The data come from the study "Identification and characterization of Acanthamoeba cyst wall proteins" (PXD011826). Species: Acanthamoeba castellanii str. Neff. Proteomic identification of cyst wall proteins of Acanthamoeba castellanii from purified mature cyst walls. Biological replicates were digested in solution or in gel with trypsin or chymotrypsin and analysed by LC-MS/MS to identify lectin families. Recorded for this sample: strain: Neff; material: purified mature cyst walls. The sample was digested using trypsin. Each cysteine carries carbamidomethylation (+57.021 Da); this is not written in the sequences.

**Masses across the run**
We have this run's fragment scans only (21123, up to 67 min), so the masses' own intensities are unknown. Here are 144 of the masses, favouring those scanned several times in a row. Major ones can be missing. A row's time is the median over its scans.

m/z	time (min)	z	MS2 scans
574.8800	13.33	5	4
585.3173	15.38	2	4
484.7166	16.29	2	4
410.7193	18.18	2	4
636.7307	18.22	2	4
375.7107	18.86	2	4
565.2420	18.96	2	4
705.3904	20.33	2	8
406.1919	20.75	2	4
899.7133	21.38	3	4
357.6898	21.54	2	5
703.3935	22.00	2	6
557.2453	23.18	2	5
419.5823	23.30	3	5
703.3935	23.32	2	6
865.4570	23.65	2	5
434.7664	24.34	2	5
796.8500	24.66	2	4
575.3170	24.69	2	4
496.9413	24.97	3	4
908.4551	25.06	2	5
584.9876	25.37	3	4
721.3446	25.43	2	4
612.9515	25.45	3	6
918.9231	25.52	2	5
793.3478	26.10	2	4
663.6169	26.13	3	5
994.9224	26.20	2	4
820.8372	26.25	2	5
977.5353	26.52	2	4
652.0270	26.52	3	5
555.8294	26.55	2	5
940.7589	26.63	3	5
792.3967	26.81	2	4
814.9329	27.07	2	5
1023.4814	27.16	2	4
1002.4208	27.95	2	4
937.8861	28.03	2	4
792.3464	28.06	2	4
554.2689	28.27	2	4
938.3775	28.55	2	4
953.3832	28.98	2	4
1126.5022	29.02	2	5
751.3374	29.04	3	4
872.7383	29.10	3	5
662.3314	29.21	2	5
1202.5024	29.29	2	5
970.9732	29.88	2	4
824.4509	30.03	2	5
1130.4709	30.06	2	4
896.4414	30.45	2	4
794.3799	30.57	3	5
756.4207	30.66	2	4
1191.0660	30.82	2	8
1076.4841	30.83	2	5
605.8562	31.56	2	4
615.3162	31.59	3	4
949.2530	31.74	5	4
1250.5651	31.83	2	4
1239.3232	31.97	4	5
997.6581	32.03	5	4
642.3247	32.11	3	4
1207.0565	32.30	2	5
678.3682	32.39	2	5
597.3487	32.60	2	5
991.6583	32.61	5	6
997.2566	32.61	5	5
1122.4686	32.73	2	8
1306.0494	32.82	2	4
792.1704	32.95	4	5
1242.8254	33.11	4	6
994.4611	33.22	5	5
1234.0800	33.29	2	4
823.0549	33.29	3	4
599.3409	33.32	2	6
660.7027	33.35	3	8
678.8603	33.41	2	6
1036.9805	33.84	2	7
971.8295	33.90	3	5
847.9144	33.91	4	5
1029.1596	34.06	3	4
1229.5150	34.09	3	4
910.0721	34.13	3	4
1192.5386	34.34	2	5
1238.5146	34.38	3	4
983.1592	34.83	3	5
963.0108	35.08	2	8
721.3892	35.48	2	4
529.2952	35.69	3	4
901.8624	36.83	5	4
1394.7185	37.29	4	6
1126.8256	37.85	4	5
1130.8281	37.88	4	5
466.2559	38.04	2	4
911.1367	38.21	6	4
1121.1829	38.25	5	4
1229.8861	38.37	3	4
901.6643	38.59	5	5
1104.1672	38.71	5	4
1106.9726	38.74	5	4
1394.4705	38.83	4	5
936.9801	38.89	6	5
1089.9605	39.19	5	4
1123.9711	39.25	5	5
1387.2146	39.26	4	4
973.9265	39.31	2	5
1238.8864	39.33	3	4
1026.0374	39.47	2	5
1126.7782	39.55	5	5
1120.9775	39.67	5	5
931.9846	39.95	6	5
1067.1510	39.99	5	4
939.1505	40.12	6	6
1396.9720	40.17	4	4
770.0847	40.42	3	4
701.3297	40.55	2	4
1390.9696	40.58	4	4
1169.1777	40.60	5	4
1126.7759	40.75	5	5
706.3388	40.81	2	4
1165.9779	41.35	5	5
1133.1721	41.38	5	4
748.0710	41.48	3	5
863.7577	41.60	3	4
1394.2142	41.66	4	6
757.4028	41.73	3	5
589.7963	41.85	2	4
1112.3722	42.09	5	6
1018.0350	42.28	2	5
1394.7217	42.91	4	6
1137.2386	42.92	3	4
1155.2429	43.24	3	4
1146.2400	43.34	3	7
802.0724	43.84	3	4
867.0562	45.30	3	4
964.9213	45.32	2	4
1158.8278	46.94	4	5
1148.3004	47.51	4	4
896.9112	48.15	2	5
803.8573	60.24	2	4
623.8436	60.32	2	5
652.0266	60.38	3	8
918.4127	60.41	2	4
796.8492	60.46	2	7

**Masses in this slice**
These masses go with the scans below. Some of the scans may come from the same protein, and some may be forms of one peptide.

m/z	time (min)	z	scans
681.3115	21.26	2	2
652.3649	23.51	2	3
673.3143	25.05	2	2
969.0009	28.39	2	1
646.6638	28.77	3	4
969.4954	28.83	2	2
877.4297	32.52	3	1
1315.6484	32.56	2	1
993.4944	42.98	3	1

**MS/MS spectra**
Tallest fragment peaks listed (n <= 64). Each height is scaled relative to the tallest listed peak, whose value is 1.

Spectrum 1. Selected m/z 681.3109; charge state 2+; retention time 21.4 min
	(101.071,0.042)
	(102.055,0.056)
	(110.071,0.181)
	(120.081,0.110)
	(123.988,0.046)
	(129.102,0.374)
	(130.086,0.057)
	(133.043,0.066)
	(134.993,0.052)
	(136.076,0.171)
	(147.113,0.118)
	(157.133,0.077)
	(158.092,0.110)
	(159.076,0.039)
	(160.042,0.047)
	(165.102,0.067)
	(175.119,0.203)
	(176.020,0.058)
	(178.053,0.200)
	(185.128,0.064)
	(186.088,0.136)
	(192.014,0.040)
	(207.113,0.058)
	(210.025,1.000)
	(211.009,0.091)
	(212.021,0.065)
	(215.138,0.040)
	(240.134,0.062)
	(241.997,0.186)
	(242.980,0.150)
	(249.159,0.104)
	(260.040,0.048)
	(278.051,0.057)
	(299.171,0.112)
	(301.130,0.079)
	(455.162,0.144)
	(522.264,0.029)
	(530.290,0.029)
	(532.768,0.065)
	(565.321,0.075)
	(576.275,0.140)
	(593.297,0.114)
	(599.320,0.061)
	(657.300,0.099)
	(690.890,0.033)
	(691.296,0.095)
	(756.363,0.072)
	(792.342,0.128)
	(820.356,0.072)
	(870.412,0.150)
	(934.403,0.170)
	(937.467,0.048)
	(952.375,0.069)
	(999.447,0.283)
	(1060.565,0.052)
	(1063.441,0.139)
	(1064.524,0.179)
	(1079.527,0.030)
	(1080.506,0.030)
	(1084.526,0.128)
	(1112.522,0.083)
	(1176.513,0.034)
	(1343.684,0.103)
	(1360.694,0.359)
Peptide: NALENYAYTM[Oxidation]R
P(correct): 99%
Source protein: High molecular weight heat shock protein (ACA1_387860, L8GG56)
Annotated peaks: 175.119 y1; 657.300 y5; 820.356 y6; 934.403 y7; 1063.441 y8; 1176.513 y9; 186.088 b2; 299.171 b3; 522.264 y4-CH4SO; 593.297 y5-CH4SO; 756.363 y6-CH4SO; 870.412 y7-CH4SO; 999.447 y8-CH4SO; 158.092 a2; 102.055 imm. E; 136.076 imm. Y

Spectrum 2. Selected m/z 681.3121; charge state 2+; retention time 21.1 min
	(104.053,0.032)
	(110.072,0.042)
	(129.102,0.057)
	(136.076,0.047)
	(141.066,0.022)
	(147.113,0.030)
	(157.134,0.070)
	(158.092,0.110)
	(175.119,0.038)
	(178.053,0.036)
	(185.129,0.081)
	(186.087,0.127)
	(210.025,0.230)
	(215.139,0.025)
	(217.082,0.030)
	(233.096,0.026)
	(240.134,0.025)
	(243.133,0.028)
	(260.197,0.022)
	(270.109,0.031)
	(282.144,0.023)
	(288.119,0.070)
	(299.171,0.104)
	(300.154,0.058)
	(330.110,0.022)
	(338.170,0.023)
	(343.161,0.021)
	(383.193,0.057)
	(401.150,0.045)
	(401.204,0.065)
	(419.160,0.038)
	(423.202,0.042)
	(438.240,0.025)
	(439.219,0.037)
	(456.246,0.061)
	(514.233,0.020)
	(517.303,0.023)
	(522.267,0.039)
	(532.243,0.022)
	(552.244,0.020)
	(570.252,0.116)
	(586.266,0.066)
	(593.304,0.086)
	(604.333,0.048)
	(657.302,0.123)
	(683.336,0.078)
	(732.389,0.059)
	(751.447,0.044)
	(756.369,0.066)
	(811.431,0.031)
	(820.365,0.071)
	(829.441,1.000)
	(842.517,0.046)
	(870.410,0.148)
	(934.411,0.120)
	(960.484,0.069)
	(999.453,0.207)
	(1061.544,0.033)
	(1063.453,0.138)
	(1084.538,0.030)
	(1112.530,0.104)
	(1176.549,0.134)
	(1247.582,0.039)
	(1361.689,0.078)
The same precursor as scan 1 and at about the same time. Recurring here: scan 1's b2, b3, y1, y5, y6, y7 and y8.
Peptide: NALENYAYTM[Oxidation]R
P(correct): 99%
Source protein: High molecular weight heat shock protein (ACA1_387860, L8GG56)
Annotated peaks: 175.119 y1; 423.202 y3; 586.266 y4; 657.302 y5; 820.365 y6; 934.411 y7; 1063.453 y8; 1247.582 y10; 186.087 b2; 299.171 b3; 522.267 y4-CH4SO; 593.304 y5-CH4SO; 756.369 y6-CH4SO; 870.410 y7-CH4SO; 999.453 y8-CH4SO; 1112.530 y9-CH4SO; 282.144 b3-NH3; 158.092 a2; 104.053 imm. M; 136.076 imm. Y

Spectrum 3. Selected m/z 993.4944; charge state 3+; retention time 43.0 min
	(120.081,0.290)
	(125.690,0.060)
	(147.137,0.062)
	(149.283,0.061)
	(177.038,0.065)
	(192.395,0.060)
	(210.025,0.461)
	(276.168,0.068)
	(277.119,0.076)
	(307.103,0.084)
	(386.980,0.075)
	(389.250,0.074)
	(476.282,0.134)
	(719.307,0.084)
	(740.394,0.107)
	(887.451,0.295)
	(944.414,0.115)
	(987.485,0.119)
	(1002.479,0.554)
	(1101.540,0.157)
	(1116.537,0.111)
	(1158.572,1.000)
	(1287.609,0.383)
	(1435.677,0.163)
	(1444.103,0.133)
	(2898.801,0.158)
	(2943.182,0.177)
Peptide: ALSSATQTNIEIDSLFEGVDFYTSITR
P(correct): 90%
Source protein: High molecular weight heat shock protein (ACA1_387860, L8GG56)
Annotated peaks: 276.168 y2; 389.250 y3; 476.282 y4; 740.394 y6; 887.451 y7; 1002.479 y8; 1101.540 y9; 1158.572 y10; 1287.609 y11; 1116.537 b11; 987.485 precursor-H2O+++; 120.081 imm. F

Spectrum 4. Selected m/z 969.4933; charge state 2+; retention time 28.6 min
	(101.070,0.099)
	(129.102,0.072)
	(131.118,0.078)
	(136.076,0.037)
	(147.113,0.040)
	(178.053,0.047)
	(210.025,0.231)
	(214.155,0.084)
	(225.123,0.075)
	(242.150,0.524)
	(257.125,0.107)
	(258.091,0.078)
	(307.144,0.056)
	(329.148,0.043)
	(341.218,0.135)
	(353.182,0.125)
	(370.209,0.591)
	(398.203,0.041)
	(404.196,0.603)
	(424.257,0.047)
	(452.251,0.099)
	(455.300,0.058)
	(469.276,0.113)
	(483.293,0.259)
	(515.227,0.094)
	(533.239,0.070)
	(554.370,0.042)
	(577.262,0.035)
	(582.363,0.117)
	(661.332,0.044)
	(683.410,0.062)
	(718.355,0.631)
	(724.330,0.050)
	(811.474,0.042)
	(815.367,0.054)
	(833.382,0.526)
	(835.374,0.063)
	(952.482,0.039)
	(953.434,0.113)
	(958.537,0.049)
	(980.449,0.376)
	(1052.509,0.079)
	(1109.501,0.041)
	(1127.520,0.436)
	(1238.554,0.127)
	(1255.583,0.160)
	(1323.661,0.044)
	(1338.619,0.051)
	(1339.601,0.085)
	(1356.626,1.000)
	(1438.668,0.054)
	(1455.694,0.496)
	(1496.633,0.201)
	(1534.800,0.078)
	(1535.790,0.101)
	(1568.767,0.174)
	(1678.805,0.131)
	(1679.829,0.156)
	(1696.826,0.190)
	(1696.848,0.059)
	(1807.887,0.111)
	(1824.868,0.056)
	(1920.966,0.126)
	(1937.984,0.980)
Peptide: IQQLVTQFFN[Deamidated]GKEPCK
P(correct): 99%
Source protein: High molecular weight heat shock protein (ACA1_387860, L8GG56)
Annotated peaks: 147.113 y1; 307.144 y2; 404.196 y3; 533.239 y4; 661.332 y5; 718.355 y6; 833.382 y7; 980.449 y8; 1127.520 y9; 1255.583 y10; 1356.626 y11; 1455.694 y12; 1568.767 y13; 1696.826 y14; 242.150 b2; 370.209 b3; 483.293 b4; 582.363 b5; 683.410 b6; 811.474 b7; 958.537 b8; 1534.800 b13; 129.102 y1-H2O; 515.227 y4-H2O; 815.367 y7-H2O; 1109.501 y9-H2O; 1238.554 y10-NH3; 1338.619 y11-H2O; 1339.601 y11-NH3; 1438.668 y12-NH3; 225.123 b2-NH3; 353.182 b3-NH3; 214.155 a2; 455.300 a4; 554.370 a5; 1937.984 precursor; 257.125 int QQ; 258.091 int PC; 341.218 int QLV; 469.276 int QQLV; 101.070 imm. Q; 1535.790 b13 13C

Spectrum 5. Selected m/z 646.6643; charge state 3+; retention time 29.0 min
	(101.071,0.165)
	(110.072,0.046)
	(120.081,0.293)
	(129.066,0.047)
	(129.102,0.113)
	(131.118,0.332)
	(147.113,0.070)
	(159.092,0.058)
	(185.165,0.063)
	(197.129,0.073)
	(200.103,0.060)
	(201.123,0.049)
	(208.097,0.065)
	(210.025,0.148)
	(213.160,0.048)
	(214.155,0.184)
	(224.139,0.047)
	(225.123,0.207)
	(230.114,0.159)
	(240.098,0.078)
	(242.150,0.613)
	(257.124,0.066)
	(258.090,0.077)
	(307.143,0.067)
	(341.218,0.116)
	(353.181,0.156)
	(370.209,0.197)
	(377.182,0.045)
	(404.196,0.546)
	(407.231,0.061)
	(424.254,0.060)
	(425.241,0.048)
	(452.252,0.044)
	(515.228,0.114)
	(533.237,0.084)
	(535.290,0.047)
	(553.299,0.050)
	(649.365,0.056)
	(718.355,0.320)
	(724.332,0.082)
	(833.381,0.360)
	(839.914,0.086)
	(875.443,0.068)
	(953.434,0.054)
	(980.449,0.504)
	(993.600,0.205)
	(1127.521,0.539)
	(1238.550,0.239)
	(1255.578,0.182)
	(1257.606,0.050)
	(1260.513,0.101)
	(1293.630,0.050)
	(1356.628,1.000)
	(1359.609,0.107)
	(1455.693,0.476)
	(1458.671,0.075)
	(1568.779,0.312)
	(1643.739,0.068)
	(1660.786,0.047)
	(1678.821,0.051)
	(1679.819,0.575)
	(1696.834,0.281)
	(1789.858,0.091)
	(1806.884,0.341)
The same neutral mass as scan 4, in a different charge state and at about the same time. The peaks in common include scan 4's y7, y8, y9, y10, y11, y12, y13 and y14.
Peptide: IQQLVTQFFN[Deamidated]GKEPCK
P(correct): 99%
Source protein: High molecular weight heat shock protein (ACA1_387860, L8GG56)
Annotated peaks: 147.113 y1; 307.143 y2; 404.196 y3; 533.237 y4; 718.355 y6; 833.381 y7; 980.449 y8; 1127.521 y9; 1255.578 y10; 1356.628 y11; 1455.693 y12; 1568.779 y13; 1696.834 y14; 242.150 b2; 370.209 b3; 129.102 y1-H2O; 515.228 y4-H2O; 1238.550 y10-NH3; 1678.821 y14-H2O; 1679.819 y14-NH3; 839.914 y14-H2O++; 1806.884 y15-H2O; 224.139 b2-H2O; 225.123 b2-NH3; 353.181 b3-NH3; 214.155 a2; 185.165 int LV-CO; 201.123 int VT; 213.160 int LV; 230.114 int TQ; 257.124 int QQ; 258.090 int PC; 341.218 int QLV; 377.182 int TQF; 101.071 imm. Q; 120.081 imm. F

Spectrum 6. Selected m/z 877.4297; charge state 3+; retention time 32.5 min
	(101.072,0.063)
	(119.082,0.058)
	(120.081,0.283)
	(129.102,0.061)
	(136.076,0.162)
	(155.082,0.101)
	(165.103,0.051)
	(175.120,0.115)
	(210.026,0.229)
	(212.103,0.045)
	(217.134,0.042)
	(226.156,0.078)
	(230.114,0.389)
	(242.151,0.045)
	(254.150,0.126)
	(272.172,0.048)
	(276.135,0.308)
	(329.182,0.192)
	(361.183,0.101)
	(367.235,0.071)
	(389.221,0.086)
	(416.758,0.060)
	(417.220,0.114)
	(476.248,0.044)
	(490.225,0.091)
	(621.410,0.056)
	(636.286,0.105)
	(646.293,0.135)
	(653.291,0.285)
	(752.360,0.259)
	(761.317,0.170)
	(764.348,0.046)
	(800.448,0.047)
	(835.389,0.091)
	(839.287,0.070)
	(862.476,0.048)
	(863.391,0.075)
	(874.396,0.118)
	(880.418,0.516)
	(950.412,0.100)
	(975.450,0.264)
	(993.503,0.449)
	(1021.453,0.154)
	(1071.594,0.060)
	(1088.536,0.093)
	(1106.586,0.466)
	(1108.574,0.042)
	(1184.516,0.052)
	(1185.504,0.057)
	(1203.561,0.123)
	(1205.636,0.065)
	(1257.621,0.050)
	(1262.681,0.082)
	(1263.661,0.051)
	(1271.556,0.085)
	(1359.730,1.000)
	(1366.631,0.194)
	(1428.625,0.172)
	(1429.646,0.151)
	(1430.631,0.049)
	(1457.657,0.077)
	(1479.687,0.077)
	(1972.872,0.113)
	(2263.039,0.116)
Peptide: TQVFSTYSDNQPGVLIQVYEGER
P(correct): 99%
Source protein: High molecular weight heat shock protein (ACA1_387860, L8GG56)
Annotated peaks: 175.120 y1; 361.183 y3; 490.225 y4; 653.291 y5; 752.360 y6; 880.418 y7; 993.503 y8; 1106.586 y9; 1262.681 y11; 1359.730 y12; 230.114 b2; 329.182 b3; 476.248 b4; 1271.556 b11; 863.391 y7-NH3; 212.103 b2-H2O; 155.082 int PG; 242.151 int IQ; 254.150 int PGV; 367.235 int PGVL; 101.072 imm. Q; 120.081 imm. F; 136.076 imm. Y

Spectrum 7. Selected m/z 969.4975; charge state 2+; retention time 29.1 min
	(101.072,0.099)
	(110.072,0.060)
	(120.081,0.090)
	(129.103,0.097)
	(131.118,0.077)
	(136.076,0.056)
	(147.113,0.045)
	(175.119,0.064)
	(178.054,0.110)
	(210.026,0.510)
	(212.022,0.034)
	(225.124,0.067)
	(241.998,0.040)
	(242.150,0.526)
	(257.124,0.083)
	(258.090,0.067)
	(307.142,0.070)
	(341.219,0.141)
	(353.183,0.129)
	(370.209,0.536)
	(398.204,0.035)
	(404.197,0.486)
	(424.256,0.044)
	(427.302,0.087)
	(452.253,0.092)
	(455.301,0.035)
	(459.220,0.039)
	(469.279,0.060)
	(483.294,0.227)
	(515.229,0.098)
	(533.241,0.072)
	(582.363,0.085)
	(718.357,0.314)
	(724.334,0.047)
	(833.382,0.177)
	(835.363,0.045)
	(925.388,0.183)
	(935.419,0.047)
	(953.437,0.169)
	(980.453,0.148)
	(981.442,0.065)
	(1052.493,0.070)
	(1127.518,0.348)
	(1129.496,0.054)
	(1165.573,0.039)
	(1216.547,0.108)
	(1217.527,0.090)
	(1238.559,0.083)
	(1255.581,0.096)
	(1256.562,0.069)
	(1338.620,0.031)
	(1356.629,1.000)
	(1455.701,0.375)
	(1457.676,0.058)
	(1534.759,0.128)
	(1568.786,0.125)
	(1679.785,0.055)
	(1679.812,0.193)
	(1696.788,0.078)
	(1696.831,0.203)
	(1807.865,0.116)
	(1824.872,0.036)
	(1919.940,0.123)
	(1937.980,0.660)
The same precursor as scan 4. Recurring here: that scan's y7, y8, y9, y10, y11, y12, y13 and y14.
Peptide: IQQLVTQFFN[Deamidated]GKEPCK
P(correct): 99%
Source protein: High molecular weight heat shock protein (ACA1_387860, L8GG56)
Annotated peaks: 147.113 y1; 307.142 y2; 404.197 y3; 533.241 y4; 718.357 y6; 833.382 y7; 980.453 y8; 1127.518 y9; 1255.581 y10; 1356.629 y11; 1455.701 y12; 1568.786 y13; 1696.831 y14; 242.150 b2; 370.209 b3; 483.294 b4; 582.363 b5; 129.103 y1-H2O; 515.229 y4-H2O; 1238.559 y10-NH3; 1338.620 y11-H2O; 1679.812 y14-NH3; 1807.865 y15-NH3; 225.124 b2-NH3; 353.183 b3-NH3; 455.301 a4; 1937.980 precursor; 257.124 int QQ; 258.090 int PC; 341.219 int QLV; 469.279 int QQLV; 101.072 imm. Q; 120.081 imm. F

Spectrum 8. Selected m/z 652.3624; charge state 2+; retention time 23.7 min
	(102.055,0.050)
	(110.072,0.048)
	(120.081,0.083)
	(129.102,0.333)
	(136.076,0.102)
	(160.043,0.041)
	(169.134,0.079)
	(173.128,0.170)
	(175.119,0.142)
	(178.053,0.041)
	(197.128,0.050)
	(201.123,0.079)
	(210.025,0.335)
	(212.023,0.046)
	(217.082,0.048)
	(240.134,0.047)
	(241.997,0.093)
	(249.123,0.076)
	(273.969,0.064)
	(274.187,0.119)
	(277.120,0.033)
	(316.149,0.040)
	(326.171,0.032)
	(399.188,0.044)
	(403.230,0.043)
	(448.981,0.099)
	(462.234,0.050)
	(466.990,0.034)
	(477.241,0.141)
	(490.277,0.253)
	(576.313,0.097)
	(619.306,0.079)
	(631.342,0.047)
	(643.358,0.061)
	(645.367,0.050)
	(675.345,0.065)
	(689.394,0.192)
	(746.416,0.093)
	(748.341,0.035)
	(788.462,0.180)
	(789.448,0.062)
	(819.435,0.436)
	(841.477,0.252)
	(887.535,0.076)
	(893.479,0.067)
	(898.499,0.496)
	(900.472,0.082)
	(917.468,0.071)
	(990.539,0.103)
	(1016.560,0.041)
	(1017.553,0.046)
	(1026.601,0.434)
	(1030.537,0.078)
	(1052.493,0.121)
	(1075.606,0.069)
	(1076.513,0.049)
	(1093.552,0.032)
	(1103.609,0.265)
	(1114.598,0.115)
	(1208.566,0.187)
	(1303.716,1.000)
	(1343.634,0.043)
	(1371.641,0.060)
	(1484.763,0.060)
Peptide: TVSEVVLVGGSTR
P(correct): 99%
Source protein: High molecular weight heat shock protein (ACA1_387860, L8GG56)
Annotated peaks: 175.119 y1; 477.241 y5; 576.313 y6; 689.394 y7; 788.462 y8; 887.535 y9; 1103.609 y11; 201.123 b2; 399.188 b4-H2O; 173.128 a2; 643.358 precursor-H2O++; 1303.716 precursor; 102.055 imm. E

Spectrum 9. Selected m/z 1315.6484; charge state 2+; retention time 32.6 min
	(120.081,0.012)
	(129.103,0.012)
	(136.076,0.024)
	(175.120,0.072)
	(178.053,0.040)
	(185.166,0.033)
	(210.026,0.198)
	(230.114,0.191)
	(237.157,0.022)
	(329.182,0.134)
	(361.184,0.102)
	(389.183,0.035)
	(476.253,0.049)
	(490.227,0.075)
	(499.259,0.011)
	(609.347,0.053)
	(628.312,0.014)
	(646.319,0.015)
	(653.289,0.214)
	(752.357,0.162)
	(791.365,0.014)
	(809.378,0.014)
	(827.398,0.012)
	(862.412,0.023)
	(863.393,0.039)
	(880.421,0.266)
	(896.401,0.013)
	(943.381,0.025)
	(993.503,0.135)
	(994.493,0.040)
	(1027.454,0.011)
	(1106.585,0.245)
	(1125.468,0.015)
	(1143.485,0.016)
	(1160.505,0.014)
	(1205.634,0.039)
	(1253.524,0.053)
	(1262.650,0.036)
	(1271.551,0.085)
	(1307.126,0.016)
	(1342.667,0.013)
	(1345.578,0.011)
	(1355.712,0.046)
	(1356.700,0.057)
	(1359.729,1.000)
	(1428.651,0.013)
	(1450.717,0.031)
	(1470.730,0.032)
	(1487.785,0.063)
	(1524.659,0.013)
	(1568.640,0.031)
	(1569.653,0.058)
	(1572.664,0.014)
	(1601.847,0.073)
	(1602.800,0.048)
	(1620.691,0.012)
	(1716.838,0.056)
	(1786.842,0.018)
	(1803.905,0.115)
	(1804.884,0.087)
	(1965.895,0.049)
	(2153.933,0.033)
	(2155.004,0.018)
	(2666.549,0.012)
Same neutral mass as scan 6, in a different charge state and at about the same time. Recurring here: scan 6's y3, y4, y5, y6, y7, y8, y9 and y12.
Peptide: TQVFSTYSDNQPGVLIQVYEGER
P(correct): 90%
Source protein: High molecular weight heat shock protein (ACA1_387860, L8GG56)
Annotated peaks: 175.120 y1; 361.184 y3; 490.227 y4; 653.289 y5; 752.357 y6; 880.421 y7; 993.503 y8; 1106.585 y9; 1205.634 y10; 1359.729 y12; 1487.785 y13; 1601.847 y14; 1716.838 y15; 1803.905 y16; 2155.004 y19; 230.114 b2; 329.182 b3; 476.253 b4; 827.398 b7; 1143.485 b10; 1271.551 b11; 862.412 y7-H2O; 863.393 y7-NH3; 1786.842 y16-NH3; 646.319 b6-H2O; 809.378 b7-H2O; 896.401 b8-H2O; 1125.468 b10-H2O; 1253.524 b11-H2O; 1307.126 precursor-NH3++; 120.081 imm. F; 136.076 imm. Y

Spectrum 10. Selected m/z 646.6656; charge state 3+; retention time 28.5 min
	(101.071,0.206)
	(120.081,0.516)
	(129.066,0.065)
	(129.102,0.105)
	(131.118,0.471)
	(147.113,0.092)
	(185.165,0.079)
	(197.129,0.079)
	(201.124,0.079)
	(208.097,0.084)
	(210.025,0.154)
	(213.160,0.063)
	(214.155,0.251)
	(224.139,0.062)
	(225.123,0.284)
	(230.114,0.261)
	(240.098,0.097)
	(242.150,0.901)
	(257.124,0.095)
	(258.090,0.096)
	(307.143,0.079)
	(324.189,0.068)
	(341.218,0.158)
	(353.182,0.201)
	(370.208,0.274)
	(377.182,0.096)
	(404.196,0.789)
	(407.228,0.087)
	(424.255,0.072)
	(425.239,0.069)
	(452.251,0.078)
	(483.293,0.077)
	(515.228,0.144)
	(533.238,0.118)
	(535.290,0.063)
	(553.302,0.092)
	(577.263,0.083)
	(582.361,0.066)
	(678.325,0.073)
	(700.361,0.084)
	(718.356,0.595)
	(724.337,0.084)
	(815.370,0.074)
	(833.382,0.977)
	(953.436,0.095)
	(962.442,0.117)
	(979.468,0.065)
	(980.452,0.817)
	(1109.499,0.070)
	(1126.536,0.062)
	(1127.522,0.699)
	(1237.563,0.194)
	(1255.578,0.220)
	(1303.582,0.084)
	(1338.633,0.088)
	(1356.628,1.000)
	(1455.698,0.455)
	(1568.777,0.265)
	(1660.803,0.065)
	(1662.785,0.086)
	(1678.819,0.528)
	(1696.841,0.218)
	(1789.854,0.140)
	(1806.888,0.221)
Same neutral mass as scan 4, in a different charge state and at about the same time. Shared peaks include scan 4's y7, y8, y9, y10, y11, y12, y13 and y14.
Peptide: IQQLVTQFFN[Deamidated]GKEPCK
P(correct): 99%
Source protein: High molecular weight heat shock protein (ACA1_387860, L8GG56)
Annotated peaks: 147.113 y1; 307.143 y2; 404.196 y3; 533.238 y4; 718.356 y6; 833.382 y7; 980.452 y8; 1127.522 y9; 1255.578 y10; 1356.628 y11; 1455.698 y12; 1568.777 y13; 1696.841 y14; 242.150 b2; 370.208 b3; 483.293 b4; 582.361 b5; 129.102 y1-H2O; 515.228 y4-H2O; 815.370 y7-H2O; 962.442 y8-H2O; 1109.499 y9-H2O; 1237.563 y10-H2O; 1678.819 y14-H2O; 1806.888 y15-H2O; 224.139 b2-H2O; 225.123 b2-NH3; 353.182 b3-NH3; 214.155 a2; 185.165 int LV-CO; 201.124 int VT; 213.160 int LV; 230.114 int TQ; 257.124 int QQ; 258.090 int PC; 341.218 int QLV; 377.182 int TQF; 101.071 imm. Q; 120.081 imm. F

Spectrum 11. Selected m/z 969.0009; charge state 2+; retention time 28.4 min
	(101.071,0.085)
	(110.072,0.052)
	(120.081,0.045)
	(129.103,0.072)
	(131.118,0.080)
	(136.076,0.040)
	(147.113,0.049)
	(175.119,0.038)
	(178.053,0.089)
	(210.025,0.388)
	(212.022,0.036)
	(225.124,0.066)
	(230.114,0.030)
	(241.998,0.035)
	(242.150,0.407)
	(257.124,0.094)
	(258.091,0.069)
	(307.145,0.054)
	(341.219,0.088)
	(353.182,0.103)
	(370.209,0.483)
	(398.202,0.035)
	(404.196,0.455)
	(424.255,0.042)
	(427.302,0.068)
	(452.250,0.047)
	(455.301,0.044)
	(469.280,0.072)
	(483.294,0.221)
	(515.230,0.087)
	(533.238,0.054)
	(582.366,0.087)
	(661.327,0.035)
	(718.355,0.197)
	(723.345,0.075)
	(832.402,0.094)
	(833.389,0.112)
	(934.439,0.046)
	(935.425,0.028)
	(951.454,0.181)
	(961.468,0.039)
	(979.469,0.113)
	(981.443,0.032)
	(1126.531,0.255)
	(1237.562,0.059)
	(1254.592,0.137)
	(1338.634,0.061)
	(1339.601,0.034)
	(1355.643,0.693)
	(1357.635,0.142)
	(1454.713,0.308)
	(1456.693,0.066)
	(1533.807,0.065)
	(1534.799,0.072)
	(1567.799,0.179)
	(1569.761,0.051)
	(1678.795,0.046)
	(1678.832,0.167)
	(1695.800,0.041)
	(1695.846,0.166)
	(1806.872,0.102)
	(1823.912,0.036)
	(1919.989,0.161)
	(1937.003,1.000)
Relative to scan 5, the neutral mass is about 0.98 Da lighter. The peaks in common include scan 5's b2, b3, y1, y2, y3, y4 and y6. Shifted by that mass: scan 5's y7 to 832.402, y8 to 979.469, y9 to 1126.531, y10 to 1254.592, y11 to 1355.643.
Peptide: IQQLVTQFFNGKEPCK
P(correct): 99%
Source protein: High molecular weight heat shock protein (ACA1_387860, L8GG56)
Annotated peaks: 147.113 y1; 307.145 y2; 404.196 y3; 533.238 y4; 661.327 y5; 718.355 y6; 832.402 y7; 979.469 y8; 1126.531 y9; 1254.592 y10; 1355.643 y11; 1454.713 y12; 1567.799 y13; 1695.846 y14; 1823.912 y15; 242.150 b2; 370.209 b3; 483.294 b4; 582.366 b5; 1533.807 b13; 129.103 y1-H2O; 515.230 y4-H2O; 1237.562 y10-NH3; 1678.832 y14-NH3; 1806.872 y15-NH3; 225.124 b2-NH3; 353.182 b3-NH3; 455.301 a4; 1937.003 precursor; 230.114 int TQ; 257.124 int QQ; 258.091 int PC; 341.219 int QLV; 469.280 int QQLV; 101.071 imm. Q; 120.081 imm. F; 1534.799 b13 13C

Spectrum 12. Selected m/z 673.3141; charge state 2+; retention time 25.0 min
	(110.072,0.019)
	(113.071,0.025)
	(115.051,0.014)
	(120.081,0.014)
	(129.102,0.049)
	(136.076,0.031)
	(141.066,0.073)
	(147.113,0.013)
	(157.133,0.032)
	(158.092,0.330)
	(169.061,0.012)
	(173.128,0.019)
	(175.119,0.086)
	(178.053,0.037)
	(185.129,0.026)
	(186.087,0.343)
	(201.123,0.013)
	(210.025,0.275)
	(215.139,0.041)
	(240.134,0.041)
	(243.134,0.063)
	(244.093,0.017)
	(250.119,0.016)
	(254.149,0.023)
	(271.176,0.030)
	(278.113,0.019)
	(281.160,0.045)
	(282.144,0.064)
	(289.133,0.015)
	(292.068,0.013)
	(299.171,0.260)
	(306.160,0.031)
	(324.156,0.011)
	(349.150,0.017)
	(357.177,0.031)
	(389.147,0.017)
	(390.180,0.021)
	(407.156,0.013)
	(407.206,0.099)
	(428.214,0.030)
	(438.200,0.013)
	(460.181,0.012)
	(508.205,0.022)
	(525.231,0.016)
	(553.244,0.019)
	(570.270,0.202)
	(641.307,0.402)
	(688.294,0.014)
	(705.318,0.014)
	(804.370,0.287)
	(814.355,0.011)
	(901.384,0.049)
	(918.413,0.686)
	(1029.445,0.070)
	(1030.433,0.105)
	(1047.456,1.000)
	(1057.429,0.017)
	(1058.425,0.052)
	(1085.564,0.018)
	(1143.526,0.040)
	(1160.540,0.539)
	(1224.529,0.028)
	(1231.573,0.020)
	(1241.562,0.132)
Against scan 1, this peptide measures about 15.99 Da lighter. Shared peaks include scan 1's b2, b3 and y1. Shifted by that mass: scan 1's y5 to 641.307, y6 to 804.370, y7 to 918.413, y8 to 1047.456, y9 to 1160.540.
Peptide: NALENYAYTMR
P(correct): 99%
Source protein: High molecular weight heat shock protein (ACA1_387860, L8GG56)
Annotated peaks: 175.119 y1; 306.160 y2; 407.206 y3; 570.270 y4; 641.307 y5; 804.370 y6; 918.413 y7; 1047.456 y8; 1160.540 y9; 1231.573 y10; 186.087 b2; 299.171 b3; 428.214 b4; 705.318 b6; 289.133 y2-NH3; 390.180 y3-NH3; 553.244 y4-NH3; 901.384 y7-NH3; 1029.445 y8-H2O; 1030.433 y8-NH3; 169.061 b2-NH3; 281.160 b3-H2O; 282.144 b3-NH3; 525.231 b5-NH3; 688.294 b6-NH3; 158.092 a2; 271.176 a3; 157.133 int AL-CO; 185.129 int AL; 215.139 int LE-CO; 243.134 int LE; 244.093 int EN; 250.119 int NY-CO; 278.113 int NY; 349.150 int NYA; 357.177 int LEN; 389.147 int ENY-H2O; 407.156 int ENY; 136.076 imm. Y

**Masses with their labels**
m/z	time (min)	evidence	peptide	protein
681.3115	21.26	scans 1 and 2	NALENYAYTM[Oxidation]R	High molecular weight heat shock protein (L8GG56)
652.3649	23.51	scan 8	TVSEVVLVGGSTR	High molecular weight heat shock protein (L8GG56)
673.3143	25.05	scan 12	NALENYAYTMR	High molecular weight heat shock protein (L8GG56)
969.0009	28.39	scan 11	IQQLVTQFFNGKEPCK	High molecular weight heat shock protein (L8GG56)
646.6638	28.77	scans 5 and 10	IQQLVTQFFN[Deamidated]GKEPCK	High molecular weight heat shock protein (L8GG56)
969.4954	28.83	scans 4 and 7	IQQLVTQFFN[Deamidated]GKEPCK	High molecular weight heat shock protein (L8GG56)
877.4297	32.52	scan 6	TQVFSTYSDNQPGVLIQVYEGER	High molecular weight heat shock protein (L8GG56)
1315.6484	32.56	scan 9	TQVFSTYSDNQPGVLIQVYEGER	High molecular weight heat shock protein (L8GG56)
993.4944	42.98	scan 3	ALSSATQTNIEIDSLFEGVDFYTSITR	High molecular weight heat shock protein (L8GG56)

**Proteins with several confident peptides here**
- Scans 1, 2, 3, 4, 5, 6, 7, 8, 9, 10, 11 and 12: 5 peptides of High molecular weight heat shock protein (ACA1_387860, L8GG56). These scans cover residues 274-300, 331-343, 347-362, 428-450 and 543-553 of its 666 residues.